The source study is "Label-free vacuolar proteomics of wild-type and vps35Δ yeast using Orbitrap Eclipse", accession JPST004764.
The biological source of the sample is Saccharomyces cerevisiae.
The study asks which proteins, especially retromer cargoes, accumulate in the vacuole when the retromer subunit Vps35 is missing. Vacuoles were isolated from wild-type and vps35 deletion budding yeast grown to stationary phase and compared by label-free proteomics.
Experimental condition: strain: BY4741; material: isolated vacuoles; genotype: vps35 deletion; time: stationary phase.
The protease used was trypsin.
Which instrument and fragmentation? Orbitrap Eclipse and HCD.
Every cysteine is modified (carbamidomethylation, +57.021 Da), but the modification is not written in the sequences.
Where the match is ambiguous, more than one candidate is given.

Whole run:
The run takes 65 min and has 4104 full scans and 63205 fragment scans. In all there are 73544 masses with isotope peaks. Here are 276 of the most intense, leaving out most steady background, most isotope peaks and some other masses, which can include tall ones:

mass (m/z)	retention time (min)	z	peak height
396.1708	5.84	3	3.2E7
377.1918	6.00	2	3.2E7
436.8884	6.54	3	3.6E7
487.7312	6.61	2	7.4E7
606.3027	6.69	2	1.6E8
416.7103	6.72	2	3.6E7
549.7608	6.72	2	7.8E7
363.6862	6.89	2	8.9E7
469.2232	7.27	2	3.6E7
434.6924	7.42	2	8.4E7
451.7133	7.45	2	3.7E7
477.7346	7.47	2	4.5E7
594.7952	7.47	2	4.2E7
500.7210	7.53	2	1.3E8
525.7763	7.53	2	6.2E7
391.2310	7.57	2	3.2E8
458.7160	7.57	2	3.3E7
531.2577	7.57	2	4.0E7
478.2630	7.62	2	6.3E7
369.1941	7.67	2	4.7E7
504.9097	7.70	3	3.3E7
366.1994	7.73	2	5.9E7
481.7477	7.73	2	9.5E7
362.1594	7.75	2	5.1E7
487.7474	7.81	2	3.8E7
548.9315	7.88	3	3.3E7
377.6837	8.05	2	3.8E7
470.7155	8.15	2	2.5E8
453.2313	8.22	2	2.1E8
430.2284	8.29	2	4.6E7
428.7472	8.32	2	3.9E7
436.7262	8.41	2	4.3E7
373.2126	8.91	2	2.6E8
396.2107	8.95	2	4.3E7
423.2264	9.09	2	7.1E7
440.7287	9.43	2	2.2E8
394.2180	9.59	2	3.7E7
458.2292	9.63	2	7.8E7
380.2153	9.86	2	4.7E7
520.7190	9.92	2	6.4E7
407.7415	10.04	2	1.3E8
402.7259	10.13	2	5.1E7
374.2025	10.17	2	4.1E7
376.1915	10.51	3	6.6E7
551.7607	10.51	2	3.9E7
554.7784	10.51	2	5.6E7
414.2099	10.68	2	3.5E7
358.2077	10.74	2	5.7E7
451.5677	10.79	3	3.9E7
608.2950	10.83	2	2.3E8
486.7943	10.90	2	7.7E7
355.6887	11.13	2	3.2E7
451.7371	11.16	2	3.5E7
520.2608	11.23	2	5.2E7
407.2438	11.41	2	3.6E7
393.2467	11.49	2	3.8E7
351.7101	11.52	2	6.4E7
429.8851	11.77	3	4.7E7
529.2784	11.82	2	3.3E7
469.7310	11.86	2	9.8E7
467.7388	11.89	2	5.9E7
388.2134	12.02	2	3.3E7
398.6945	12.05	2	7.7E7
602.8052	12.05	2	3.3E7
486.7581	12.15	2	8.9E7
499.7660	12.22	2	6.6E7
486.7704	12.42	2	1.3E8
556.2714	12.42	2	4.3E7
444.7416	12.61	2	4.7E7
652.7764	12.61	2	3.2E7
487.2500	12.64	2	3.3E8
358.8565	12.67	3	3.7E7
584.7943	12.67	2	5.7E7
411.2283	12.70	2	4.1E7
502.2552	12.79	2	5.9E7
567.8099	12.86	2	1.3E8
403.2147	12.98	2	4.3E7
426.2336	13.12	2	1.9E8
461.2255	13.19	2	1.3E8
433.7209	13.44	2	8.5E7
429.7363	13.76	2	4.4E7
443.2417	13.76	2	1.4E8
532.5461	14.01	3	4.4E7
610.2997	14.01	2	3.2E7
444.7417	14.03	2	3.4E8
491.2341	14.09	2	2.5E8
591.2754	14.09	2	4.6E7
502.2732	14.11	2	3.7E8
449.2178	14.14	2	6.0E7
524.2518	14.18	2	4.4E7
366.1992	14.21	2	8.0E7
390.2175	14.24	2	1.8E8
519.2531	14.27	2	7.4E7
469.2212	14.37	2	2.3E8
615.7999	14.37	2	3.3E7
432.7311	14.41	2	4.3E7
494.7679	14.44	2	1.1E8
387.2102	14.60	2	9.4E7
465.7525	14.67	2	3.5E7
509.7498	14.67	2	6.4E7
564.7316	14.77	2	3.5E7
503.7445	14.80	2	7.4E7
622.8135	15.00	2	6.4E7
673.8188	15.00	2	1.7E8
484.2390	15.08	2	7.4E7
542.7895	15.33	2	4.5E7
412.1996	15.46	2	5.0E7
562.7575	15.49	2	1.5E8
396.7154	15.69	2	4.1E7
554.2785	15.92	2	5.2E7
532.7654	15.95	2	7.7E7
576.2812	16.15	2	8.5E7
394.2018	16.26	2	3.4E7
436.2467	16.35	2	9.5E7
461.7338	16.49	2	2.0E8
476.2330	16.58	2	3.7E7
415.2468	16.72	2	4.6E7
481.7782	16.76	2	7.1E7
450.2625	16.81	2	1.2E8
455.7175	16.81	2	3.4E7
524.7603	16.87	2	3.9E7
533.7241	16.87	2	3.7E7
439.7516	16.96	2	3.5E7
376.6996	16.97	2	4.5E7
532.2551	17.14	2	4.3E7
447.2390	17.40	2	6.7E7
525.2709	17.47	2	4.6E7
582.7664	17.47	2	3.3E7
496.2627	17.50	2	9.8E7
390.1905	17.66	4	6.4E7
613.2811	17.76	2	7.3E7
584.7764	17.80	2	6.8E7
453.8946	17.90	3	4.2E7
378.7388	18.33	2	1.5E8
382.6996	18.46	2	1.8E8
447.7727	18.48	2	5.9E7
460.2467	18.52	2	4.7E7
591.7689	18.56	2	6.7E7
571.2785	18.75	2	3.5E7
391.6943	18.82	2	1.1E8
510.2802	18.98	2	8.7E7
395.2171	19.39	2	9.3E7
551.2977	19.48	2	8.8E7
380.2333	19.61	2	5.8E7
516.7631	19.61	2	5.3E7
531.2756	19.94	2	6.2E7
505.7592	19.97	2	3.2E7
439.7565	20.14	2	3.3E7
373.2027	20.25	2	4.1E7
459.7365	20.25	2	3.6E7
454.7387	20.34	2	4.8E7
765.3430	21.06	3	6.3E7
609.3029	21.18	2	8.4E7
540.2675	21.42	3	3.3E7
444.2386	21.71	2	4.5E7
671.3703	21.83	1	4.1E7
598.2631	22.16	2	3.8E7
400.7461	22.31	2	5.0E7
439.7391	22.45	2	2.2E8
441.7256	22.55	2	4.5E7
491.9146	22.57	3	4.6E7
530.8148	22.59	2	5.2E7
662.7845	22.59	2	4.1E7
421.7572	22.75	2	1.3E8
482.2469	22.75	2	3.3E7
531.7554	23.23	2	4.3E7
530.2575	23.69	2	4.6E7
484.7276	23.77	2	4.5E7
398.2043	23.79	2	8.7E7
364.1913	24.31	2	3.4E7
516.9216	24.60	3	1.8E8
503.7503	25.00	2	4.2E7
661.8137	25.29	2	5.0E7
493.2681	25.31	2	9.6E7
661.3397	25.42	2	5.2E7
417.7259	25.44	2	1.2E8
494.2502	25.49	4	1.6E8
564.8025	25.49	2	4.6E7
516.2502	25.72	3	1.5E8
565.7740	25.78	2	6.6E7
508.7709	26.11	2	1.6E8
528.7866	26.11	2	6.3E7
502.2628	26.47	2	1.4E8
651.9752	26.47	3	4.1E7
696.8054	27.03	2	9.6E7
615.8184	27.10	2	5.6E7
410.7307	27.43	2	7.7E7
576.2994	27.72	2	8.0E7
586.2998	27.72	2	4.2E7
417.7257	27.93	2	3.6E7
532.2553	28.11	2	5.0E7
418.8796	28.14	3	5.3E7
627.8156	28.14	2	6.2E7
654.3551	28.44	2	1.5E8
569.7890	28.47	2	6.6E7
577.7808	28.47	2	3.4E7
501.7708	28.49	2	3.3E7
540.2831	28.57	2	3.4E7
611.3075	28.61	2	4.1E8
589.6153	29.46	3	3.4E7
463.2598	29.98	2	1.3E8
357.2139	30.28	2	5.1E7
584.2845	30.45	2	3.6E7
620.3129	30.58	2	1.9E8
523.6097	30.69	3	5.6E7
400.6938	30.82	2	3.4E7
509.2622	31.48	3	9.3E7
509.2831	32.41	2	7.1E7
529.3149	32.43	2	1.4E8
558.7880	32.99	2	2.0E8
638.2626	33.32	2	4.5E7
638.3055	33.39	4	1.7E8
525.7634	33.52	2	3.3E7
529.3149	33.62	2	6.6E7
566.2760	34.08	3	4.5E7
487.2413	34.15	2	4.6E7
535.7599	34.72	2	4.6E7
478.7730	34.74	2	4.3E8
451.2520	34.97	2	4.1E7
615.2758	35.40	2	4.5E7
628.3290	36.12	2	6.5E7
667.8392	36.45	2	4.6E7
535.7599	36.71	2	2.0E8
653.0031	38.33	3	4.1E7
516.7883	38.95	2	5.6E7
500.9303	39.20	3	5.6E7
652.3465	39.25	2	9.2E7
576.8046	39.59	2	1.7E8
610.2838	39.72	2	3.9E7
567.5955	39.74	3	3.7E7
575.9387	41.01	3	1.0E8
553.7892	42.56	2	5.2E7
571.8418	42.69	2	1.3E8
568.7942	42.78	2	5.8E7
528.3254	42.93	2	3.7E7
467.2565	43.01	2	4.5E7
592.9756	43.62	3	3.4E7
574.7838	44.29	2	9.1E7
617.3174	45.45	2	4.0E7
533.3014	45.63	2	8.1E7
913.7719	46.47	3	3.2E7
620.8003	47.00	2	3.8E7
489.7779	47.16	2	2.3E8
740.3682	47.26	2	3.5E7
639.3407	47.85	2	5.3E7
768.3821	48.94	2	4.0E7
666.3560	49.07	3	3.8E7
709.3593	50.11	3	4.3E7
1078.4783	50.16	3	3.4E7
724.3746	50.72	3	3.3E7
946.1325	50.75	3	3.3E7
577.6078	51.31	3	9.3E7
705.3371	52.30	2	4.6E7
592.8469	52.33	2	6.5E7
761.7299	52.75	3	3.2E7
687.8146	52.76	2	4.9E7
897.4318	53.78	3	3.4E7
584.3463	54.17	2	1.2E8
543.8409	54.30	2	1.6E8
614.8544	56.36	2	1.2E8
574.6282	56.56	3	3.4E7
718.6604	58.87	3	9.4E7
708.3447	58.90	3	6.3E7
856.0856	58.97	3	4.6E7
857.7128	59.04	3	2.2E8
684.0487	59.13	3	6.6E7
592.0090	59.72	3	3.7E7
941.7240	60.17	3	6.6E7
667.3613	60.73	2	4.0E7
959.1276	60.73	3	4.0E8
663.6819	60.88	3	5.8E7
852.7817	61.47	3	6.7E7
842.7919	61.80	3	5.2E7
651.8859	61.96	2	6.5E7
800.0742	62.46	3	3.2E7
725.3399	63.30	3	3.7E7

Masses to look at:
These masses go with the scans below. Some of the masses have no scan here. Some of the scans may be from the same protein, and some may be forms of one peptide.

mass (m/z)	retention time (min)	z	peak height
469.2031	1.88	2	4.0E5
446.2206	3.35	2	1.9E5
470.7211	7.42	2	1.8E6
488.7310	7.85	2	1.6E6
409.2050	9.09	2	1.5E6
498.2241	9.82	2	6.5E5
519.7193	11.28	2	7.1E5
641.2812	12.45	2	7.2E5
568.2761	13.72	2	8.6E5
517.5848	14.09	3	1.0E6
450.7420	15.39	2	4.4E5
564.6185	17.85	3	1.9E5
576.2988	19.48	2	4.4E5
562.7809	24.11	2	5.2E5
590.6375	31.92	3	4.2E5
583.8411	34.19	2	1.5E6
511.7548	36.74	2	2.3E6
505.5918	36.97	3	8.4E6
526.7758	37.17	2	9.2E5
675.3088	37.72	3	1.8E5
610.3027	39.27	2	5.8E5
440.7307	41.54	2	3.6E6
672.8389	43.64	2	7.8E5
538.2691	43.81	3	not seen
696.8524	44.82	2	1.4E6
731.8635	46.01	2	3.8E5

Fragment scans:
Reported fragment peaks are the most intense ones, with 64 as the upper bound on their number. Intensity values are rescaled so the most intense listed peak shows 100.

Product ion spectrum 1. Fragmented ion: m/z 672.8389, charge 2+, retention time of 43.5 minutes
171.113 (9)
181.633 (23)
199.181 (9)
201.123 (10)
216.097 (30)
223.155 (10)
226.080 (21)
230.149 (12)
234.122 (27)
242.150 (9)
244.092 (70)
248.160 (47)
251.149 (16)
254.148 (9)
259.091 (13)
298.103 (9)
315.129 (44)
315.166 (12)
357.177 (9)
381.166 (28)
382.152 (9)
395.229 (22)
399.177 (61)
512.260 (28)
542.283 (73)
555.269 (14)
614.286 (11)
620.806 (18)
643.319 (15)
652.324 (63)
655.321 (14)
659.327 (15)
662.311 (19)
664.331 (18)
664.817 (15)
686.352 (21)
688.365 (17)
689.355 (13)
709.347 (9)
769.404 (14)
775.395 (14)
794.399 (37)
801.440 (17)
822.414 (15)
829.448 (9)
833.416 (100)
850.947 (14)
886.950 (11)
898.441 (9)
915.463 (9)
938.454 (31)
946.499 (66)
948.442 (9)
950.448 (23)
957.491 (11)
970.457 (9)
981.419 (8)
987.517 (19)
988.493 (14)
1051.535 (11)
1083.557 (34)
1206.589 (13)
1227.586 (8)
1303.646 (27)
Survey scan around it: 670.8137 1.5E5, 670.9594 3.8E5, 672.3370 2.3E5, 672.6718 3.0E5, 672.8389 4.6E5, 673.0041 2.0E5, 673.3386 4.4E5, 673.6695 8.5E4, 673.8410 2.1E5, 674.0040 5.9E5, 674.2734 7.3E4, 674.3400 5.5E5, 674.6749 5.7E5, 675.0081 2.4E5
Candidate: NFHIFYQFTK
Assignment confidence: 0.99
Annotated peaks: 833.416 (y6) | 542.283 (y8²⁺) | 946.499 (y7) | 399.177 (b3) | 248.160 (y2) | 1083.557 (y8) | 381.166 (b3-H2O) | 512.260 (b4) | 234.122 (a2) | 950.448 (b7) | 395.229 (y3) | 686.352 (y5) | 664.331 (p-NH3²⁺) | 251.149 (int(HI)) | 659.327 (b5) | 230.149 (y2-H2O) | 223.155 (int(HI-CO)) | 382.152 (b3-NH3)
Looks chimeric with: AVATAMNGSYLYITNDQGK/3 at m/z 672.99, with 171.113 (b2) | 242.150 (b3) | 662.311 (y6) | 775.395 (y7) | 938.454 (y8) | 1051.535 (y9)

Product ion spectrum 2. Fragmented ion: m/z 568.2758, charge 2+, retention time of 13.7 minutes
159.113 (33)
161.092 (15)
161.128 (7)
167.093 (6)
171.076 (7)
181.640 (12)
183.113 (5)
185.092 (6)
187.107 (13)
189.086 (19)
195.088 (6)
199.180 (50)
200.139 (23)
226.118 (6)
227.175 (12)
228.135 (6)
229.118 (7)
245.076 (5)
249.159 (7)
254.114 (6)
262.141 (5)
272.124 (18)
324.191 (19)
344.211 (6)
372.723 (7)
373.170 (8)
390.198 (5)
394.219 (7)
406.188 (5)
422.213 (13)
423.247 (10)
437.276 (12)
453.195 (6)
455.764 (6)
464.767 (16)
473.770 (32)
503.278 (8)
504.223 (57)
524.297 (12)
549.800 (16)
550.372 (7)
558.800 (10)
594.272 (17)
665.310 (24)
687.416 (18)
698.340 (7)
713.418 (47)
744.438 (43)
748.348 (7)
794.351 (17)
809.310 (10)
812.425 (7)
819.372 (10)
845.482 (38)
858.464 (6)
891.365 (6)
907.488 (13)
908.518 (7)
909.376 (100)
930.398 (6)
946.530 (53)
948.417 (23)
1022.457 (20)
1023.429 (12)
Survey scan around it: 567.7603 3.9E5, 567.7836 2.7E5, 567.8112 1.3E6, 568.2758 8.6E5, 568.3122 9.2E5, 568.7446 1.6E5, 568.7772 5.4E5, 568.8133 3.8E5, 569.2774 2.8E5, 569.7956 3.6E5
Candidate: LLDEASTSGDK
Assignment confidence: 0.99
Annotated peaks: 909.376 (y9) | 199.180 (a2) | 665.310 (y7) | 1022.457 (y10) | 324.191 (b3-H2O) | 794.351 (y8) | 594.272 (y6) | 227.175 (b2) | 891.365 (y9-H2O) | 406.188 (y4) | 262.141 (y2)
Looks chimeric with: NIGHPIIQDK/2 at m/z 567.81, with 228.135 (b2) | 390.198 (y3) | 422.213 (b4) | 503.278 (y4) | 713.418 (y6)

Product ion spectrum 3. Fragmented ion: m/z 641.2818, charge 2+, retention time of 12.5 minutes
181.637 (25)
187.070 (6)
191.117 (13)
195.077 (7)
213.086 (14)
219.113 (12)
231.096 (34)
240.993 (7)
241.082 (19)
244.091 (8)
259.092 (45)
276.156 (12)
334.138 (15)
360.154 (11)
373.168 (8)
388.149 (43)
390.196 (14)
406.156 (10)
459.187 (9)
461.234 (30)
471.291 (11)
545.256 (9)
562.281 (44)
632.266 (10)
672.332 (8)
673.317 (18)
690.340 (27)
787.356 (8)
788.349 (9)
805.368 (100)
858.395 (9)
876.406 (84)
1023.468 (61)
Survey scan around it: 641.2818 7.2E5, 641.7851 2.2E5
Candidate: EEFADQTANEK
Assignment confidence: 0.99
Annotated peaks: 805.368 (y7) | 876.406 (y8) | 1023.468 (y9) | 259.092 (b2) | 562.281 (y5) | 388.149 (b3-H2O) | 231.096 (a2) | 461.234 (y4) | 690.340 (y6) | 241.082 (b2-H2O) | 673.317 (y6-NH3) | 334.138 (int(FAD)) | 390.196 (y3) | 191.117 (int(FA-CO)) | 219.113 (int(FA)) | 276.156 (y2) | 406.156 (b3) | 788.349 (y7-NH3) | 459.187 (b4-H2O) | 858.395 (y8-H2O) | 545.256 (y5-NH3) | 787.356 (y7-H2O) | 672.332 (y6-H2O) | 373.168 (y3-NH3) | 244.091 (int(DQ)) | 187.070 (int(AD))

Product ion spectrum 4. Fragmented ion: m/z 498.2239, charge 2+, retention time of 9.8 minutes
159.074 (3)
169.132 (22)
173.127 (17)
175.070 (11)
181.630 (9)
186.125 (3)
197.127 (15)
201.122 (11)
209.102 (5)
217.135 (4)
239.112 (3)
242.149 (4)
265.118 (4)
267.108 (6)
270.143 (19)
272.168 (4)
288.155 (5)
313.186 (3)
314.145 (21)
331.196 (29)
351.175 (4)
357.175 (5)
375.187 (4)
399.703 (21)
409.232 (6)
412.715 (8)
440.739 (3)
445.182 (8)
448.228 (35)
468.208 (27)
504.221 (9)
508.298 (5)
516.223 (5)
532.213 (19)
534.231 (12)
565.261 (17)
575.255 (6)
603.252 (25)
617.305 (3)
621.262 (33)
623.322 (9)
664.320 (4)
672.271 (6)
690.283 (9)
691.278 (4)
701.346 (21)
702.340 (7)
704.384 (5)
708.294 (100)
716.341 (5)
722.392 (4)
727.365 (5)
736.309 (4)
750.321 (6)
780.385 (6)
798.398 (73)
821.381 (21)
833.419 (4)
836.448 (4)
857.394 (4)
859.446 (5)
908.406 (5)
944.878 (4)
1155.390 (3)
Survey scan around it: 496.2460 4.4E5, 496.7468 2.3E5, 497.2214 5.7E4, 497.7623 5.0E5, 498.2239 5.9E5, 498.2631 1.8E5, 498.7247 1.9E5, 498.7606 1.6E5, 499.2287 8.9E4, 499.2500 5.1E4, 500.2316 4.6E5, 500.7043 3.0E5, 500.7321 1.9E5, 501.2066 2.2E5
Candidate: SSISSGYHAS
Assignment confidence: 0.99
Annotated peaks: 708.294 (y7) | 621.262 (y6) | 603.252 (y6-H2O) | 314.145 (y3) | 821.381 (y8) | 270.143 (b3-H2O) | 534.231 (y5) | 175.070 (b2) | 690.283 (y7-H2O) | 445.182 (int(SGYH)) | 516.223 (y5-H2O) | 908.406 (y9) | 357.175 (b4-H2O) | 288.155 (b3) | 375.187 (b4) | 159.074 (y2-H2O)

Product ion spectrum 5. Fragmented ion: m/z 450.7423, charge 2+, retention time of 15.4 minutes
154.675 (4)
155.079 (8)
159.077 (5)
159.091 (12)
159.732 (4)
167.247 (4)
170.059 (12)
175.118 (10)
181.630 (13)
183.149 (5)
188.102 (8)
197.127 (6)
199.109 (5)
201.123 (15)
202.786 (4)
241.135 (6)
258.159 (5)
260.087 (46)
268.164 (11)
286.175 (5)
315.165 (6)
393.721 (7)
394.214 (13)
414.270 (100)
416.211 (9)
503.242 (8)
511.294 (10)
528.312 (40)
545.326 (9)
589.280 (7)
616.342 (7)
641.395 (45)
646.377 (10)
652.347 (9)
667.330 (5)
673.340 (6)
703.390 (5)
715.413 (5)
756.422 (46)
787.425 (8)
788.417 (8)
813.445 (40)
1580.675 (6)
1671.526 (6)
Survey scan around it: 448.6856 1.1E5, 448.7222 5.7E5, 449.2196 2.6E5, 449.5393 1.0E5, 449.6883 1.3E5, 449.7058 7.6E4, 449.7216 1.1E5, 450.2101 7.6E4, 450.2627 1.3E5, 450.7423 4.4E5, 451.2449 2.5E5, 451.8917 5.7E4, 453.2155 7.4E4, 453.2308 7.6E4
Candidate: SGDLNPGLK
Assignment confidence: 0.99
Annotated peaks: 414.270 (y4) | 756.422 (y7) | 260.087 (b3) | 641.395 (y6) | 528.312 (y5) | 813.445 (y8) | 268.164 (int(PGL)) | 155.079 (int(PG))

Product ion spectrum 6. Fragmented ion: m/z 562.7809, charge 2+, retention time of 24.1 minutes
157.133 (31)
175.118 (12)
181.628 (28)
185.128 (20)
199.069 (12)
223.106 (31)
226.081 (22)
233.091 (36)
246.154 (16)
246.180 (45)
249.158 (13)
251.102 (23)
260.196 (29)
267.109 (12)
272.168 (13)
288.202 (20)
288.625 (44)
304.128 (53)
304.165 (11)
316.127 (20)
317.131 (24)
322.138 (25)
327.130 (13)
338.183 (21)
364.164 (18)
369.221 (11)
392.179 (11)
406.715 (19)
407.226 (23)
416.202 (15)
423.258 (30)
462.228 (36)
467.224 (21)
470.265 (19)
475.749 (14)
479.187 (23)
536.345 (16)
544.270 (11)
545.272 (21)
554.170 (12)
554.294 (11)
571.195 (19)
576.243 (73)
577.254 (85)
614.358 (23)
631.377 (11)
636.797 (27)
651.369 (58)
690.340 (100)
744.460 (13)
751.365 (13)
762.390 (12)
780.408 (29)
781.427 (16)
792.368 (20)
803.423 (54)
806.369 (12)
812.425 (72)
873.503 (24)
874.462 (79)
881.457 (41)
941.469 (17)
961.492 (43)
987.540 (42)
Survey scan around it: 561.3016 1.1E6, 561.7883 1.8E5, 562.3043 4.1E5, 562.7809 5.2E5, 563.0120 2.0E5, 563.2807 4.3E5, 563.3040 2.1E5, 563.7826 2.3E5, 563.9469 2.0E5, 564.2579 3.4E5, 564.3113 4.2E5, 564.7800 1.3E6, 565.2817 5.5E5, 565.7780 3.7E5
Candidate: YSALIDSEAR
Assignment confidence: 0.99
Annotated peaks: 690.340 (y6) | 577.254 (y5) | 874.462 (y8) | 803.423 (y7) | 304.128 (b3-H2O) | 961.492 (y9) | 462.228 (y4) | 233.091 (b2-H2O) | 223.106 (a2) | 322.138 (b3) | 251.102 (b2) | 246.154 (y2) | 175.118 (y1)

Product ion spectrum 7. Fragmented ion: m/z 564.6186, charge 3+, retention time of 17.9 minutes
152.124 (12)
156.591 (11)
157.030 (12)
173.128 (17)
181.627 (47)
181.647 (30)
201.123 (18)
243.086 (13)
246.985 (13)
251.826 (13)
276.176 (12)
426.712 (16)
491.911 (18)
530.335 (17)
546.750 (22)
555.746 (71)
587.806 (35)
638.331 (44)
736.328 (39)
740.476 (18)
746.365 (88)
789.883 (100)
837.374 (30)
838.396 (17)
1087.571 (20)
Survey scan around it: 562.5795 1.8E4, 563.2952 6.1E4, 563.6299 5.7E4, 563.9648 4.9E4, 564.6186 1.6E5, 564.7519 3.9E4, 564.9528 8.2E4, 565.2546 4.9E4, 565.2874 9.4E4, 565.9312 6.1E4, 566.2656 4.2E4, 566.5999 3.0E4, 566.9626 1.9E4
Candidate: ISSETSGGEAKDEIIR
Assignment confidence: 0.90
Annotated peaks: 789.883 (y15²⁺) | 746.365 (y14²⁺) | 638.331 (y12²⁺) | 587.806 (y11²⁺) | 1087.571 (y10) | 201.123 (b2) | 173.128 (a2)

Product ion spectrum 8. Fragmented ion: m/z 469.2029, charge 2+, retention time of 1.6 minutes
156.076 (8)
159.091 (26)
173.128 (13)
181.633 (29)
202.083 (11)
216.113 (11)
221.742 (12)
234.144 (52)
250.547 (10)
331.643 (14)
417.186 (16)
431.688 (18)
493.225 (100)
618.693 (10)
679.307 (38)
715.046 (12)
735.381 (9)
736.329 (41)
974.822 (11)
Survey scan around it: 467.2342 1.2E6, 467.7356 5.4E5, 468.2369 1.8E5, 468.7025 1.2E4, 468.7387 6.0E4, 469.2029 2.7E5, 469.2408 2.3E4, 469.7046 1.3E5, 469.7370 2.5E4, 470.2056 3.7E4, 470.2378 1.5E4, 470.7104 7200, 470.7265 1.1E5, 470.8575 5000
Candidate: GGSGWGSDSK
Assignment confidence: 0.90
Annotated peaks: 493.225 (y5) | 234.144 (y2) | 736.329 (y7) | 679.307 (y6) | 159.091 (immonium W) | 431.688 (y9-H2O²⁺) | 331.643 (y6-NH3²⁺) | 202.083 (b3)

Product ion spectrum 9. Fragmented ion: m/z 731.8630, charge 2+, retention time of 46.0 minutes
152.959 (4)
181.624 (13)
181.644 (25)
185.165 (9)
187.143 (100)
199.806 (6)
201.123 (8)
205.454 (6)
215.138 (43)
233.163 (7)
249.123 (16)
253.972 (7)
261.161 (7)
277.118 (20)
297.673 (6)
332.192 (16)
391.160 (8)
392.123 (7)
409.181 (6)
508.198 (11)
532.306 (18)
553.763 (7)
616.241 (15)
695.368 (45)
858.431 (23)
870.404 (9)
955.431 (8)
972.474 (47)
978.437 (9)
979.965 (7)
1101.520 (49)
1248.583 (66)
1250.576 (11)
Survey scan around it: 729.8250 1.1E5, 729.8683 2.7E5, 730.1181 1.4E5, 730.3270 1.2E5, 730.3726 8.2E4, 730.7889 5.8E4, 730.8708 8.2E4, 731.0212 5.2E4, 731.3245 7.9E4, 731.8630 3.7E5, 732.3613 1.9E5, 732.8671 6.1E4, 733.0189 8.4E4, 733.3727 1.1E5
Candidate: TLFENYYSLGQK
Assignment confidence: 0.99
Annotated peaks: 187.143 (a2) | 1248.583 (y10) | 1101.520 (y9) | 972.474 (y8) | 695.368 (y6) | 215.138 (b2) | 858.431 (y7) | 277.118 (int(FE)) | 532.306 (y5) | 332.192 (y3) | 249.123 (int(FE-CO)) | 201.123 (int(SL)) | 391.160 (int(FEN))

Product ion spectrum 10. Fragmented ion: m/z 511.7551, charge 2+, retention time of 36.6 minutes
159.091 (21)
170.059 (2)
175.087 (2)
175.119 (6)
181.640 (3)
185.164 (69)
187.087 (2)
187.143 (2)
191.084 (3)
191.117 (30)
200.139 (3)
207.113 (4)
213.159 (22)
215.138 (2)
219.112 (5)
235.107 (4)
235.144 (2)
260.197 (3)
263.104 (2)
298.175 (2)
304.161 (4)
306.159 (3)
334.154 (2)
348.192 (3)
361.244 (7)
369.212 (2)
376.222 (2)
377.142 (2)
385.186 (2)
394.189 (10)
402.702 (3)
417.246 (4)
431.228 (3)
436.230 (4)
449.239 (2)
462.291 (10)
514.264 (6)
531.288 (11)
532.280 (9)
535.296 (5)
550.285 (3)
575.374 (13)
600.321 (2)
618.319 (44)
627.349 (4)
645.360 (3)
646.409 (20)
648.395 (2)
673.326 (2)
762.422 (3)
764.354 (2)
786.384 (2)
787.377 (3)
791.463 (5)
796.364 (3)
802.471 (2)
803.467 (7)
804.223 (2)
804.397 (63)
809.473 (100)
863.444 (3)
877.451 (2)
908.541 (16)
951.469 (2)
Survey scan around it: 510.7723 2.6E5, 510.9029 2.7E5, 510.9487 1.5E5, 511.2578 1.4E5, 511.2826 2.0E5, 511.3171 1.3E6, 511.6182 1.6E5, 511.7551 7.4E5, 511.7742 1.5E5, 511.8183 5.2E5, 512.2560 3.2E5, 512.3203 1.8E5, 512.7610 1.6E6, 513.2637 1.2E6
Candidate: AFWSNIER
Assignment confidence: 0.99
Annotated peaks: 804.397 (y6) | 618.319 (y5) | 191.117 (a2) | 159.091 (immonium W) | 531.288 (y4) | 394.189 (y6-NH3²⁺) | 514.264 (y4-NH3) | 175.119 (y1) | 219.112 (b2) | 417.246 (y3) | 304.161 (y2) | 402.702 (y6²⁺) | 787.377 (y6-NH3) | 786.384 (y6-H2O) | 951.469 (y7)

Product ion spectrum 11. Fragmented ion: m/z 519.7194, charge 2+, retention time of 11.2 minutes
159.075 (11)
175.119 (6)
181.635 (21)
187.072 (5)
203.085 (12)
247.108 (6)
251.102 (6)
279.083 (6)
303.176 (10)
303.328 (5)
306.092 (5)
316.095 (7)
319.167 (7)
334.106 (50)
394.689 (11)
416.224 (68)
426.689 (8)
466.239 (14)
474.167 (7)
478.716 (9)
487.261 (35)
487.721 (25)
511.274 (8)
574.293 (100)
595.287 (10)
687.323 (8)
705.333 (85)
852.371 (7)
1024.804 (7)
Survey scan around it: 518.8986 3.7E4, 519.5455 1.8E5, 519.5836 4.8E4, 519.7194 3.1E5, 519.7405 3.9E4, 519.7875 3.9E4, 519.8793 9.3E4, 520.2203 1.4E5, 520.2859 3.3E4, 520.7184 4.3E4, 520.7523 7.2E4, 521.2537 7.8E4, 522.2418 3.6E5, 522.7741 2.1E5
Candidate: DAM(ox)MSAPGSR
Assignment confidence: 0.99
Annotated peaks: 574.293 (y6) | 705.333 (y7) | 416.224 (y4) | 334.106 (b3) | 487.261 (y5) | 487.721 (p-CH4SO²⁺) | 394.689 (y8-CH4SO²⁺) | 159.075 (a2) | 426.689 (y8²⁺) | 687.323 (y7-H2O) | 852.371 (y8) | 316.095 (b3-H2O) | 175.119 (y1) | 279.083 (int(M(ox)M)) | 187.072 (b2)

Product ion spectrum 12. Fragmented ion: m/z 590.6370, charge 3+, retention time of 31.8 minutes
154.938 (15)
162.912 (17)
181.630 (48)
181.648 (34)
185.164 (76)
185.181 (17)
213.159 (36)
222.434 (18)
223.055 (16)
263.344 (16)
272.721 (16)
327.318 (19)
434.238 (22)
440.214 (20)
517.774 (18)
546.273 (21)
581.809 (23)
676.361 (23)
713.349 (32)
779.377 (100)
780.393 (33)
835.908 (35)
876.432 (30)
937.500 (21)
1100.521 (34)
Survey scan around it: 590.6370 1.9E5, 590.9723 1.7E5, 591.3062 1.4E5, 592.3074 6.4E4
Candidate: VLDQTISHEAELATSR
Assignment confidence: 0.90
Annotated peaks: 779.377 (y14²⁺) | 185.164 (a2) | 213.159 (b2) | 835.908 (y15²⁺) | 1100.521 (y10) | 713.349 (y13-NH3²⁺) | 876.432 (y8) | 676.361 (y6) | 434.238 (y4)

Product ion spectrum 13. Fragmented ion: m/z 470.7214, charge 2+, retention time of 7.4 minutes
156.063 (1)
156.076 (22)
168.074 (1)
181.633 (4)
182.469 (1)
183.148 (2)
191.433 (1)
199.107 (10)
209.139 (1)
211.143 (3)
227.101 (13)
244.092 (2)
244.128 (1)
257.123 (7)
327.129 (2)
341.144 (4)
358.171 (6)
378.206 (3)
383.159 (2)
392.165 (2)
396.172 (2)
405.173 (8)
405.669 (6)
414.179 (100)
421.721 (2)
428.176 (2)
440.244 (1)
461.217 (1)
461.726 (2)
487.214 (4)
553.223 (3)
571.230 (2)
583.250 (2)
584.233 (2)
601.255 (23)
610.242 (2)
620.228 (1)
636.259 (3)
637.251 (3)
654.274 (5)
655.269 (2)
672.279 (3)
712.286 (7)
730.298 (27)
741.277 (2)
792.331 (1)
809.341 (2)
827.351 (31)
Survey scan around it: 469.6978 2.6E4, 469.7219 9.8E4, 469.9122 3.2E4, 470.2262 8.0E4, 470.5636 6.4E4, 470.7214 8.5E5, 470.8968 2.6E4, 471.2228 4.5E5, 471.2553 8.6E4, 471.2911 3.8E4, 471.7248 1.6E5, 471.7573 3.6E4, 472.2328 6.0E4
Candidate: IPENETTH
Assignment confidence: 0.99
Annotated peaks: 414.179 (y7²⁺) | 827.351 (y7) | 730.298 (y6) | 601.255 (y5) | 156.076 (y1) | 227.101 (int(PE)) | 199.107 (int(PE-CO)) | 405.173 (y7-H2O²⁺) | 257.123 (y2) | 712.286 (y6-H2O) | 358.171 (y3) | 405.669 (y7-NH3²⁺) | 341.144 (int(PEN)) | 487.214 (y4) | 672.279 (int(PENETT)) | 211.143 (b2) | 183.148 (a2) | 809.341 (y7-H2O) | 244.092 (int(EN)) | 584.233 (y5-NH3) | 571.230 (int(PENET)) | 583.250 (y5-H2O)

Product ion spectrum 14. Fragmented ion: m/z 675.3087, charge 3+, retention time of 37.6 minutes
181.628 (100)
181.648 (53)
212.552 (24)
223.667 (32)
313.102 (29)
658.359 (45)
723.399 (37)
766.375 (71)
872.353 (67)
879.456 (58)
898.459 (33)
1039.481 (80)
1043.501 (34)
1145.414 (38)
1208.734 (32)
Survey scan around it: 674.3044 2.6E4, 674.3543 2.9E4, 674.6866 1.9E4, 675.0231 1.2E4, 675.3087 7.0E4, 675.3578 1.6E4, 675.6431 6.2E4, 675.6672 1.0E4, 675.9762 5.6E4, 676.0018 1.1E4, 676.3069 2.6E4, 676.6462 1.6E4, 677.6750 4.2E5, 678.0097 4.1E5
Candidate: EHNSFEQICINYVNEK
Assignment confidence: 0.90
Annotated peaks: 1039.481 (y8) | 766.375 (y6) | 872.353 (b7) | 879.456 (y7)

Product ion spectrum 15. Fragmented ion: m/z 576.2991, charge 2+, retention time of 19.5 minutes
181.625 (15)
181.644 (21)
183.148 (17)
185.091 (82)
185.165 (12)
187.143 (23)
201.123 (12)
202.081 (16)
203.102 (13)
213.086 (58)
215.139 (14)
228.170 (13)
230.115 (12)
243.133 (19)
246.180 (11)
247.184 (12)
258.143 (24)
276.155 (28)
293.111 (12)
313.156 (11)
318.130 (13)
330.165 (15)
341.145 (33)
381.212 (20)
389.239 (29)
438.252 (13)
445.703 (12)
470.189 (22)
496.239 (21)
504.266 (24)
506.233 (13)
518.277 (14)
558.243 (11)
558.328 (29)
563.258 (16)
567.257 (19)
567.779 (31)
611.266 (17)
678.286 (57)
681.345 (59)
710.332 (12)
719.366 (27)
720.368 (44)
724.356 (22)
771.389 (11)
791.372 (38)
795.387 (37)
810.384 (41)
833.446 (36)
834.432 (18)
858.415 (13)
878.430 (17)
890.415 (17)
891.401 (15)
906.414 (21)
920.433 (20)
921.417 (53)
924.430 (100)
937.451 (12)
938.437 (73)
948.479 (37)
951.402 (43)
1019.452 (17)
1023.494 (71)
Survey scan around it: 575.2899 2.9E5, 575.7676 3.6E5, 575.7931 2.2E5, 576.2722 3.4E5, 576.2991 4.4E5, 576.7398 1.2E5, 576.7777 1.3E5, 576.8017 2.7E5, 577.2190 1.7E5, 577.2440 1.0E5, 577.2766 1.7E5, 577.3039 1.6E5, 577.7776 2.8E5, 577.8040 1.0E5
Candidate: KVEALDDSFK
Assignment confidence: 0.99
Annotated peaks: 924.430 (y8) | 1023.494 (y9) | 795.387 (y7) | 567.779 (p-NH3²⁺) | 724.356 (y6) | 496.239 (y4) | 906.414 (y8-H2O) | 381.212 (y3) | 611.266 (y5) | 228.170 (b2) | 858.415 (b8) | 771.389 (b7)

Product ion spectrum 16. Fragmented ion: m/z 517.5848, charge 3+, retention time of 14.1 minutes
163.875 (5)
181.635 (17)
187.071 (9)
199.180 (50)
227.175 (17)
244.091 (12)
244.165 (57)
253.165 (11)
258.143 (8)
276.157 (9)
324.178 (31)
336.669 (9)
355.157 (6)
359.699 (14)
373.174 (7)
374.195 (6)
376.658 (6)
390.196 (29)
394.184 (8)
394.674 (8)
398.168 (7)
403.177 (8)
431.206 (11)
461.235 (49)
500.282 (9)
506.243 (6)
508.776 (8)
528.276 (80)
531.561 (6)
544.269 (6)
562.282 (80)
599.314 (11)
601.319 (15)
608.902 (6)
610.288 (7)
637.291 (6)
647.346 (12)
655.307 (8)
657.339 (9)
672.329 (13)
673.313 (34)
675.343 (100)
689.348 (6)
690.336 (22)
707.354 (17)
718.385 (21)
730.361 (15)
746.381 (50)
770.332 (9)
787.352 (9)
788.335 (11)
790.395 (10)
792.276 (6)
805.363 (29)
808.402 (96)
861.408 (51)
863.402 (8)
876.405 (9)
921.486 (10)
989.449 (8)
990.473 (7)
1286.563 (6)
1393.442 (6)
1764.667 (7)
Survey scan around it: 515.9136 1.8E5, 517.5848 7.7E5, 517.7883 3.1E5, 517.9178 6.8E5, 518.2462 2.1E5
Against scan 3, this peptide measures about 269.18 Da heavier. The peaks in common include that scan's y2, y3, y4, y5, y6, y7 and y8. Shifted by that mass: scan 3's b2 to 528.276 (b4 here), b3 to 675.343 (b5 here).
Candidate: IREEFADQTANEK
Assignment confidence: 0.99
Annotated peaks: 675.343 (b5) | 562.282 (y5) | 528.276 (b4) | 861.408 (b7) | 746.381 (b6) | 461.235 (y4) | 673.313 (y6-NH3) | 390.196 (y3) | 805.363 (y7) | 690.336 (y6) | 718.385 (a6) | 672.329 (y6-H2O) | 244.091 (int(DQ)) | 647.346 (a5) | 253.165 (b2-NH3) | 788.335 (y7-NH3) | 431.206 (b7²⁺) | 876.405 (y8) | 657.339 (b5-H2O) | 187.071 (int(AD)) | 276.157 (y2) | 787.352 (y7-H2O) | 336.669 (y6-H2O²⁺) | 500.282 (a4) | 394.184 (y7-H2O²⁺) | 258.143 (y2-H2O) | 394.674 (y7-NH3²⁺) | 373.174 (y3-NH3) | 544.269 (y5-H2O)
Looks chimeric with: ILTSDATVSK/2 at m/z 517.79, with 227.175 (b2) | 601.319 (b6) | 707.354 (y7) | 808.402 (y8) | 921.486 (y9)

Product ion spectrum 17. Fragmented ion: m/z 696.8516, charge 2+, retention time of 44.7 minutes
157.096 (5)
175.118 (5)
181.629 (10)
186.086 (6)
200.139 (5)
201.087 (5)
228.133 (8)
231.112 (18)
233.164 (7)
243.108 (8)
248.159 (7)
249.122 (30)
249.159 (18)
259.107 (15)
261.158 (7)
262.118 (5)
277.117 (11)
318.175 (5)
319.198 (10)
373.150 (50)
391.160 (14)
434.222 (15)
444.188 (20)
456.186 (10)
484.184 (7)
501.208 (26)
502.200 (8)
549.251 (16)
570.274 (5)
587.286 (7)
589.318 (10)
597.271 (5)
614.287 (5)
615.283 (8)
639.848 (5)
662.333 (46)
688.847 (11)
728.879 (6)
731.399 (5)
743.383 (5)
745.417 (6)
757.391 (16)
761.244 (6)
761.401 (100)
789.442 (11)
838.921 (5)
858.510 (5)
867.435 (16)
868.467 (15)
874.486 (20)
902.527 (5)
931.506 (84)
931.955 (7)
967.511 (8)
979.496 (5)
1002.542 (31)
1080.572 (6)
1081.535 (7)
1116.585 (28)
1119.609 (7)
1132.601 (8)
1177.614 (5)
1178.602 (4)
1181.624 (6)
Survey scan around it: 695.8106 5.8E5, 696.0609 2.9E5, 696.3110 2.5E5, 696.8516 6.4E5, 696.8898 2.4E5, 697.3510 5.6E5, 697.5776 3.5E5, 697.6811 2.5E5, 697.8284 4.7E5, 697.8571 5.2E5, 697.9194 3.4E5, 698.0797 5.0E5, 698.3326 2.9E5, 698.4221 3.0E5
Candidate: EFNAGIVLDDATK
Assignment confidence: 0.99
Annotated peaks: 761.401 (y7) | 931.506 (y9) | 373.150 (b3-H2O) | 662.333 (y6) | 1002.542 (y10) | 249.122 (a2) | 1116.585 (y11) | 501.208 (b5-H2O) | 444.188 (b4-H2O) | 874.486 (y8) | 549.251 (y5) | 259.107 (b2-H2O) | 434.222 (y4) | 391.160 (b3) | 277.117 (b2) | 319.198 (y3) | 243.108 (int(NAG)) | 248.159 (y2) | 186.086 (int(NA)) | 262.118 (int(FN)) | 614.287 (b6-H2O)

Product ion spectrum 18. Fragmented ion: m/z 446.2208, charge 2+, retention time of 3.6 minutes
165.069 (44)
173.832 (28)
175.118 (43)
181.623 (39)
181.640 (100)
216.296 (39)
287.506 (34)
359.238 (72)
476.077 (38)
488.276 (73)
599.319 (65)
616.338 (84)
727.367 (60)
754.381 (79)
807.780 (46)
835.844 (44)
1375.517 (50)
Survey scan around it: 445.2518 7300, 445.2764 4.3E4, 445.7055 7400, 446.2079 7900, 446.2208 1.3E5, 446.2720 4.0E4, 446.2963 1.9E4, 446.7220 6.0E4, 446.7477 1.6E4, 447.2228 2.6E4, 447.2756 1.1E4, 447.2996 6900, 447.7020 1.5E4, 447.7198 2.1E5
Candidate: M(ox)QQEALR
Assignment confidence: 0.95
Annotated peaks: 616.338 (y5) | 488.276 (y4) | 359.238 (y3) | 599.319 (y5-NH3) | 727.367 (y6-NH3) | 175.118 (y1)

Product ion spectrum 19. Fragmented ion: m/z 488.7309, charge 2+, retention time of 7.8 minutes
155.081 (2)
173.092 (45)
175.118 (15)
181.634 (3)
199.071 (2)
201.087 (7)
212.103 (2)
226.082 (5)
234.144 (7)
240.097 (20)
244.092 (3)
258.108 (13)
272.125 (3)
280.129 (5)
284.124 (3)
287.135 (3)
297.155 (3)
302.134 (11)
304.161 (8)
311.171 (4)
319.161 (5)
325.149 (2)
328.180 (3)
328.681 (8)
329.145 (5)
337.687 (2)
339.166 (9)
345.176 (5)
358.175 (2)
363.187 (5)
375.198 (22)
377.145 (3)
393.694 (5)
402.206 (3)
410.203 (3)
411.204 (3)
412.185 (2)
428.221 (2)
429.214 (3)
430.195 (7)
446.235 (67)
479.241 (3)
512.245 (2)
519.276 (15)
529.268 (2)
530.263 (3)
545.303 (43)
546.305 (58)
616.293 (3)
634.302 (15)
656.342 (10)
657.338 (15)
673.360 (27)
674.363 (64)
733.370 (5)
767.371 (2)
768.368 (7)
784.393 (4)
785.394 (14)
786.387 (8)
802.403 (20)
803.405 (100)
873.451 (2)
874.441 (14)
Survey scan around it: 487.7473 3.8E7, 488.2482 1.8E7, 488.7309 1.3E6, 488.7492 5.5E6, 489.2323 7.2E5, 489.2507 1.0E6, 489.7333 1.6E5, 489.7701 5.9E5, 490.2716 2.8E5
Candidate: ENVDGVESK
Assignment confidence: 0.90
Annotated peaks: 634.302 (y6) | 519.276 (y5) | 234.144 (y2) | 733.370 (y7) | 363.187 (y3) | 345.176 (y3-H2O) | 226.082 (b2-H2O) | 244.092 (b2) | 616.293 (y6-H2O) | 325.149 (b3-H2O)

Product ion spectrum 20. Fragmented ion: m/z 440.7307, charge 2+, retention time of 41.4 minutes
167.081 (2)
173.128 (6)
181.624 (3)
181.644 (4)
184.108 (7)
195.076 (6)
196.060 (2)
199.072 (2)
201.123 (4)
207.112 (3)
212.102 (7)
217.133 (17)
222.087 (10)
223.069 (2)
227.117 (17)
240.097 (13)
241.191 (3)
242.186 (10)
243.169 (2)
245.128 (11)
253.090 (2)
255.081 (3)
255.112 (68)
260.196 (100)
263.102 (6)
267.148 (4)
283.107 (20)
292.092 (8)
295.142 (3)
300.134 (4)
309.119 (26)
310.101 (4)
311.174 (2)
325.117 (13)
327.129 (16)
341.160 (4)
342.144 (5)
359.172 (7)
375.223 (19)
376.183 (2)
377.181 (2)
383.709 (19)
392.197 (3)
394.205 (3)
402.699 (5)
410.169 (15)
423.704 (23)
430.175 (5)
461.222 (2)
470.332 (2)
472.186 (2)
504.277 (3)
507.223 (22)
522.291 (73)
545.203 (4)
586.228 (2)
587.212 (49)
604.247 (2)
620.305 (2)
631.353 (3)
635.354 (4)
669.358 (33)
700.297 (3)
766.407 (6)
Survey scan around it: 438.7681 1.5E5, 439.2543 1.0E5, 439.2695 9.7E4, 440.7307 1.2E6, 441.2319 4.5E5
Candidate: NPFFDLK
Assignment confidence: 0.99
Annotated peaks: 260.196 (y2) | 522.291 (y4) | 669.358 (y5) | 507.223 (int(PFFD)) | 375.223 (y3) | 383.709 (y6²⁺) | 410.169 (int(FFD)) | 242.186 (y2-H2O) | 184.108 (a2) | 212.102 (b2) | 359.172 (b3) | 195.076 (b2-NH3) | 766.407 (y6) | 342.144 (b3-NH3) | 341.160 (b3-H2O) | 392.197 (int(PFF)) | 504.277 (y4-H2O) | 376.183 (int(FDL)) | 243.169 (y2-NH3) | 620.305 (int(PFFDL))

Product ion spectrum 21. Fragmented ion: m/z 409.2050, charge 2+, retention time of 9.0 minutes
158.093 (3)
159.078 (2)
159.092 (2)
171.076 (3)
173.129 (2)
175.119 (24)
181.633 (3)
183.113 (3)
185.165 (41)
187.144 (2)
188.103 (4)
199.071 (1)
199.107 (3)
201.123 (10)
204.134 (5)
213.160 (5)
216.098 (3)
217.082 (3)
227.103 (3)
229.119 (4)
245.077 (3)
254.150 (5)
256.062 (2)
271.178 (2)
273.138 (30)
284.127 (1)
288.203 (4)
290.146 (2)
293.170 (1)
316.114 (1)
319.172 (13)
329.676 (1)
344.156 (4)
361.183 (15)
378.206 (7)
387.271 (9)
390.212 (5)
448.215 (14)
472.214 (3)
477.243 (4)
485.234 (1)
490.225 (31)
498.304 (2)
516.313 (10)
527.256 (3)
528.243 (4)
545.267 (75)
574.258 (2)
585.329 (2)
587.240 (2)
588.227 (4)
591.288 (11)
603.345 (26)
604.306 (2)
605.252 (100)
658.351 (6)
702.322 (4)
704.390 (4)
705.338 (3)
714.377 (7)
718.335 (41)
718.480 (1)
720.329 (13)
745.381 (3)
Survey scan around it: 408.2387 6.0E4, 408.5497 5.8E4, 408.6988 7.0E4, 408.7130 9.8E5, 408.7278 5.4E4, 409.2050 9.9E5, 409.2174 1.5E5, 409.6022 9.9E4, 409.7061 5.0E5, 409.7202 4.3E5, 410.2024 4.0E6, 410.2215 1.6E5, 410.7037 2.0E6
Candidate: VLDEADR
Assignment confidence: 0.99
Annotated peaks: 605.252 (y5) | 718.335 (y6) | 185.165 (a2) | 490.225 (y4) | 175.119 (y1) | 361.183 (y3) | 201.123 (int(LD-CO)) | 213.160 (b2) | 588.227 (y5-NH3) | 229.119 (int(LD)) | 344.156 (y3-NH3) | 217.082 (int(DE-CO)) | 472.214 (y4-H2O) | 245.077 (int(DE)) | 158.093 (y1-NH3) | 290.146 (y2) | 587.240 (y5-H2O) | 316.114 (int(DEA))
Looks chimeric with: ASLPEGSR/2 at m/z 408.71, with 159.078 (b2) | 319.172 (y3) | 448.215 (y4) | 545.267 (y5) | 658.351 (y6) | 745.381 (y7)

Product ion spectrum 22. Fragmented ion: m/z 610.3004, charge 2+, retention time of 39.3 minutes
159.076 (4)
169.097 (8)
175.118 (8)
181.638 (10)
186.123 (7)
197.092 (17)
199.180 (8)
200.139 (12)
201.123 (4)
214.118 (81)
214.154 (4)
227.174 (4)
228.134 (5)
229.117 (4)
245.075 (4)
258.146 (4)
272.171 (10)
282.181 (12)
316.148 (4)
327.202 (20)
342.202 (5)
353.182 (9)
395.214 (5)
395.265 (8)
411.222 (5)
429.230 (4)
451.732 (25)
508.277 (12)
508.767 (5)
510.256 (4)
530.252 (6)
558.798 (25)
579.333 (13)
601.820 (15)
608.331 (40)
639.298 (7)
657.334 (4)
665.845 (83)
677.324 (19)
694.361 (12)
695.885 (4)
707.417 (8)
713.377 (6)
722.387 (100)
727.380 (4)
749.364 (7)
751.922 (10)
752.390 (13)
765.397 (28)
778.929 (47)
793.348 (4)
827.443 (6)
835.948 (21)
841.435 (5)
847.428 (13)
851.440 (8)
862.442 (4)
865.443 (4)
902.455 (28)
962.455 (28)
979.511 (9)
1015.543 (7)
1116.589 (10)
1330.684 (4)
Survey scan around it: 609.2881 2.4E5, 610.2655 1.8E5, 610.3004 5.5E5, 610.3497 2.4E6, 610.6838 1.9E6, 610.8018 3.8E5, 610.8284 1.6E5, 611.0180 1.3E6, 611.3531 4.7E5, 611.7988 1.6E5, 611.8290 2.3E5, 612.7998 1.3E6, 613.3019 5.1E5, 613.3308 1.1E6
Candidate: TGVDGLFEEPR
Assignment confidence: 0.90
Annotated peaks: 962.455 (y8) | 677.324 (y5) | 847.428 (y7) | 272.171 (y2) | 175.118 (y1) | 530.252 (y4) | 159.076 (b2) | 258.146 (b3)

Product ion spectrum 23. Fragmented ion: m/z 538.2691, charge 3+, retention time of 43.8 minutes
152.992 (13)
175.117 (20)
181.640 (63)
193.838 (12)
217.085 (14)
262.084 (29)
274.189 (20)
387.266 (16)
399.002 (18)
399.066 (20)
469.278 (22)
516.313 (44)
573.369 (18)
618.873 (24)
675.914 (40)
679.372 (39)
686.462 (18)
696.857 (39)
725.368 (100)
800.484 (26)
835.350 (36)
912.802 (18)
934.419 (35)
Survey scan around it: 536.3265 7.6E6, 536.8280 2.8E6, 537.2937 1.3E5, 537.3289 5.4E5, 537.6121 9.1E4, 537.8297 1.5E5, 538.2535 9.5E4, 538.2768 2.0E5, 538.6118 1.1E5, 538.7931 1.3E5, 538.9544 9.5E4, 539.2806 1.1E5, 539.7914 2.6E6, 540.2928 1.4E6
Candidate: YGLDRDDVYELVR
Assignment confidence: 0.99
Annotated peaks: 725.368 (y12²⁺) | 516.313 (y4) | 696.857 (y11²⁺) | 679.372 (y5) | 835.350 (b7) | 934.419 (b8) | 175.117 (y1) | 274.189 (y2) | 387.266 (y3)

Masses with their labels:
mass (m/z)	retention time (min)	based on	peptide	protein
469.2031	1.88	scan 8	GGSGWGSDSK	DED1
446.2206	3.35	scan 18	M(ox)QQEALR	ISW1
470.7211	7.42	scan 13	IPENETTH	ISW1
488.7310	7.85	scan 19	ENVDGVESK	ISW1
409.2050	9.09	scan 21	VLDEADR	DED1 (or a close relative)
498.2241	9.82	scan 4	SSISSGYHAS	MYO5
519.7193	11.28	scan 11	DAM(ox)MSAPGSR	DED1
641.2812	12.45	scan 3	EEFADQTANEK	ISW1
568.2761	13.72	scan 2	LLDEASTSGDK	RGC1
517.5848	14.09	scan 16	IREEFADQTANEK	ISW1
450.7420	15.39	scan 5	SGDLNPGLK	RCL1
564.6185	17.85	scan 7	ISSETSGGEAKDEIIR	HPR1
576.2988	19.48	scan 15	KVEALDDSFK	HPR1
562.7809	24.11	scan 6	YSALIDSEAR	RGC1 (or a close relative)
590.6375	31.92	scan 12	VLDQTISHEAELATSR	BBP1
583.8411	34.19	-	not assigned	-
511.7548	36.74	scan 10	AFWSNIER	ISW1
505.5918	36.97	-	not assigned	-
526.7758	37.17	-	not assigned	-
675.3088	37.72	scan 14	EHNSFEQICINYVNEK	MYO5 (or a close relative)
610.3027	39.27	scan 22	TGVDGLFEEPR	HPR1
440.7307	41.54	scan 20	NPFFDLK	ISW1
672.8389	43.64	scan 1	NFHIFYQFTK	MYO5 (or a close relative)
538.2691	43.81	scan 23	YGLDRDDVYELVR	ISW1
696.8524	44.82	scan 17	EFNAGIVLDDATK	ISW1
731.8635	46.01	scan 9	TLFENYYSLGQK	BBP1

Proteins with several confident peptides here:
- Scans 1, 4 and 14: 3 peptides of Myosin-5 (MYO5, Q04439). These scans cover residues 226-235, 417-432 and 973-982 of its 1219 residues. 2 of the peptides could also come from a close relative.
- Scans 2 and 6: 2 peptides of Regulator of the glycerol channel 1 (RGC1, Q06108). These scans cover residues 351-361 and 422-431 of its 1083 residues. 1 of the peptides could also come from a close relative.
- Scans 3, 10, 13, 16, 17, 18, 19, 20 and 23: 9 peptides of ISWI chromatin-remodeling complex ATPase ISW1 (ISW1, P38144). These scans cover residues 929-936, 959-965, 973-979, 1007-1019, 1056-1068, 1081-1102 and 1122-1129 of its 1129 residues.
- Scans 7, 15 and 22: 3 peptides of THO complex subunit HPR1 (HPR1, P17629). These scans cover residues 563-578 and 601-621 of its 752 residues.
- Scans 8, 11 and 21: 3 peptides of ATP-dependent RNA helicase DED1 (DED1, P06634). These scans cover residues 304-310, 531-540 and 579-588 of its 604 residues. 1 of the peptides could also come from a close relative.
- Scans 9 and 12: 2 peptides of Spindle pole component BBP1 (BBP1, Q12365). These scans cover residues 278-289 and 296-311 of its 385 residues.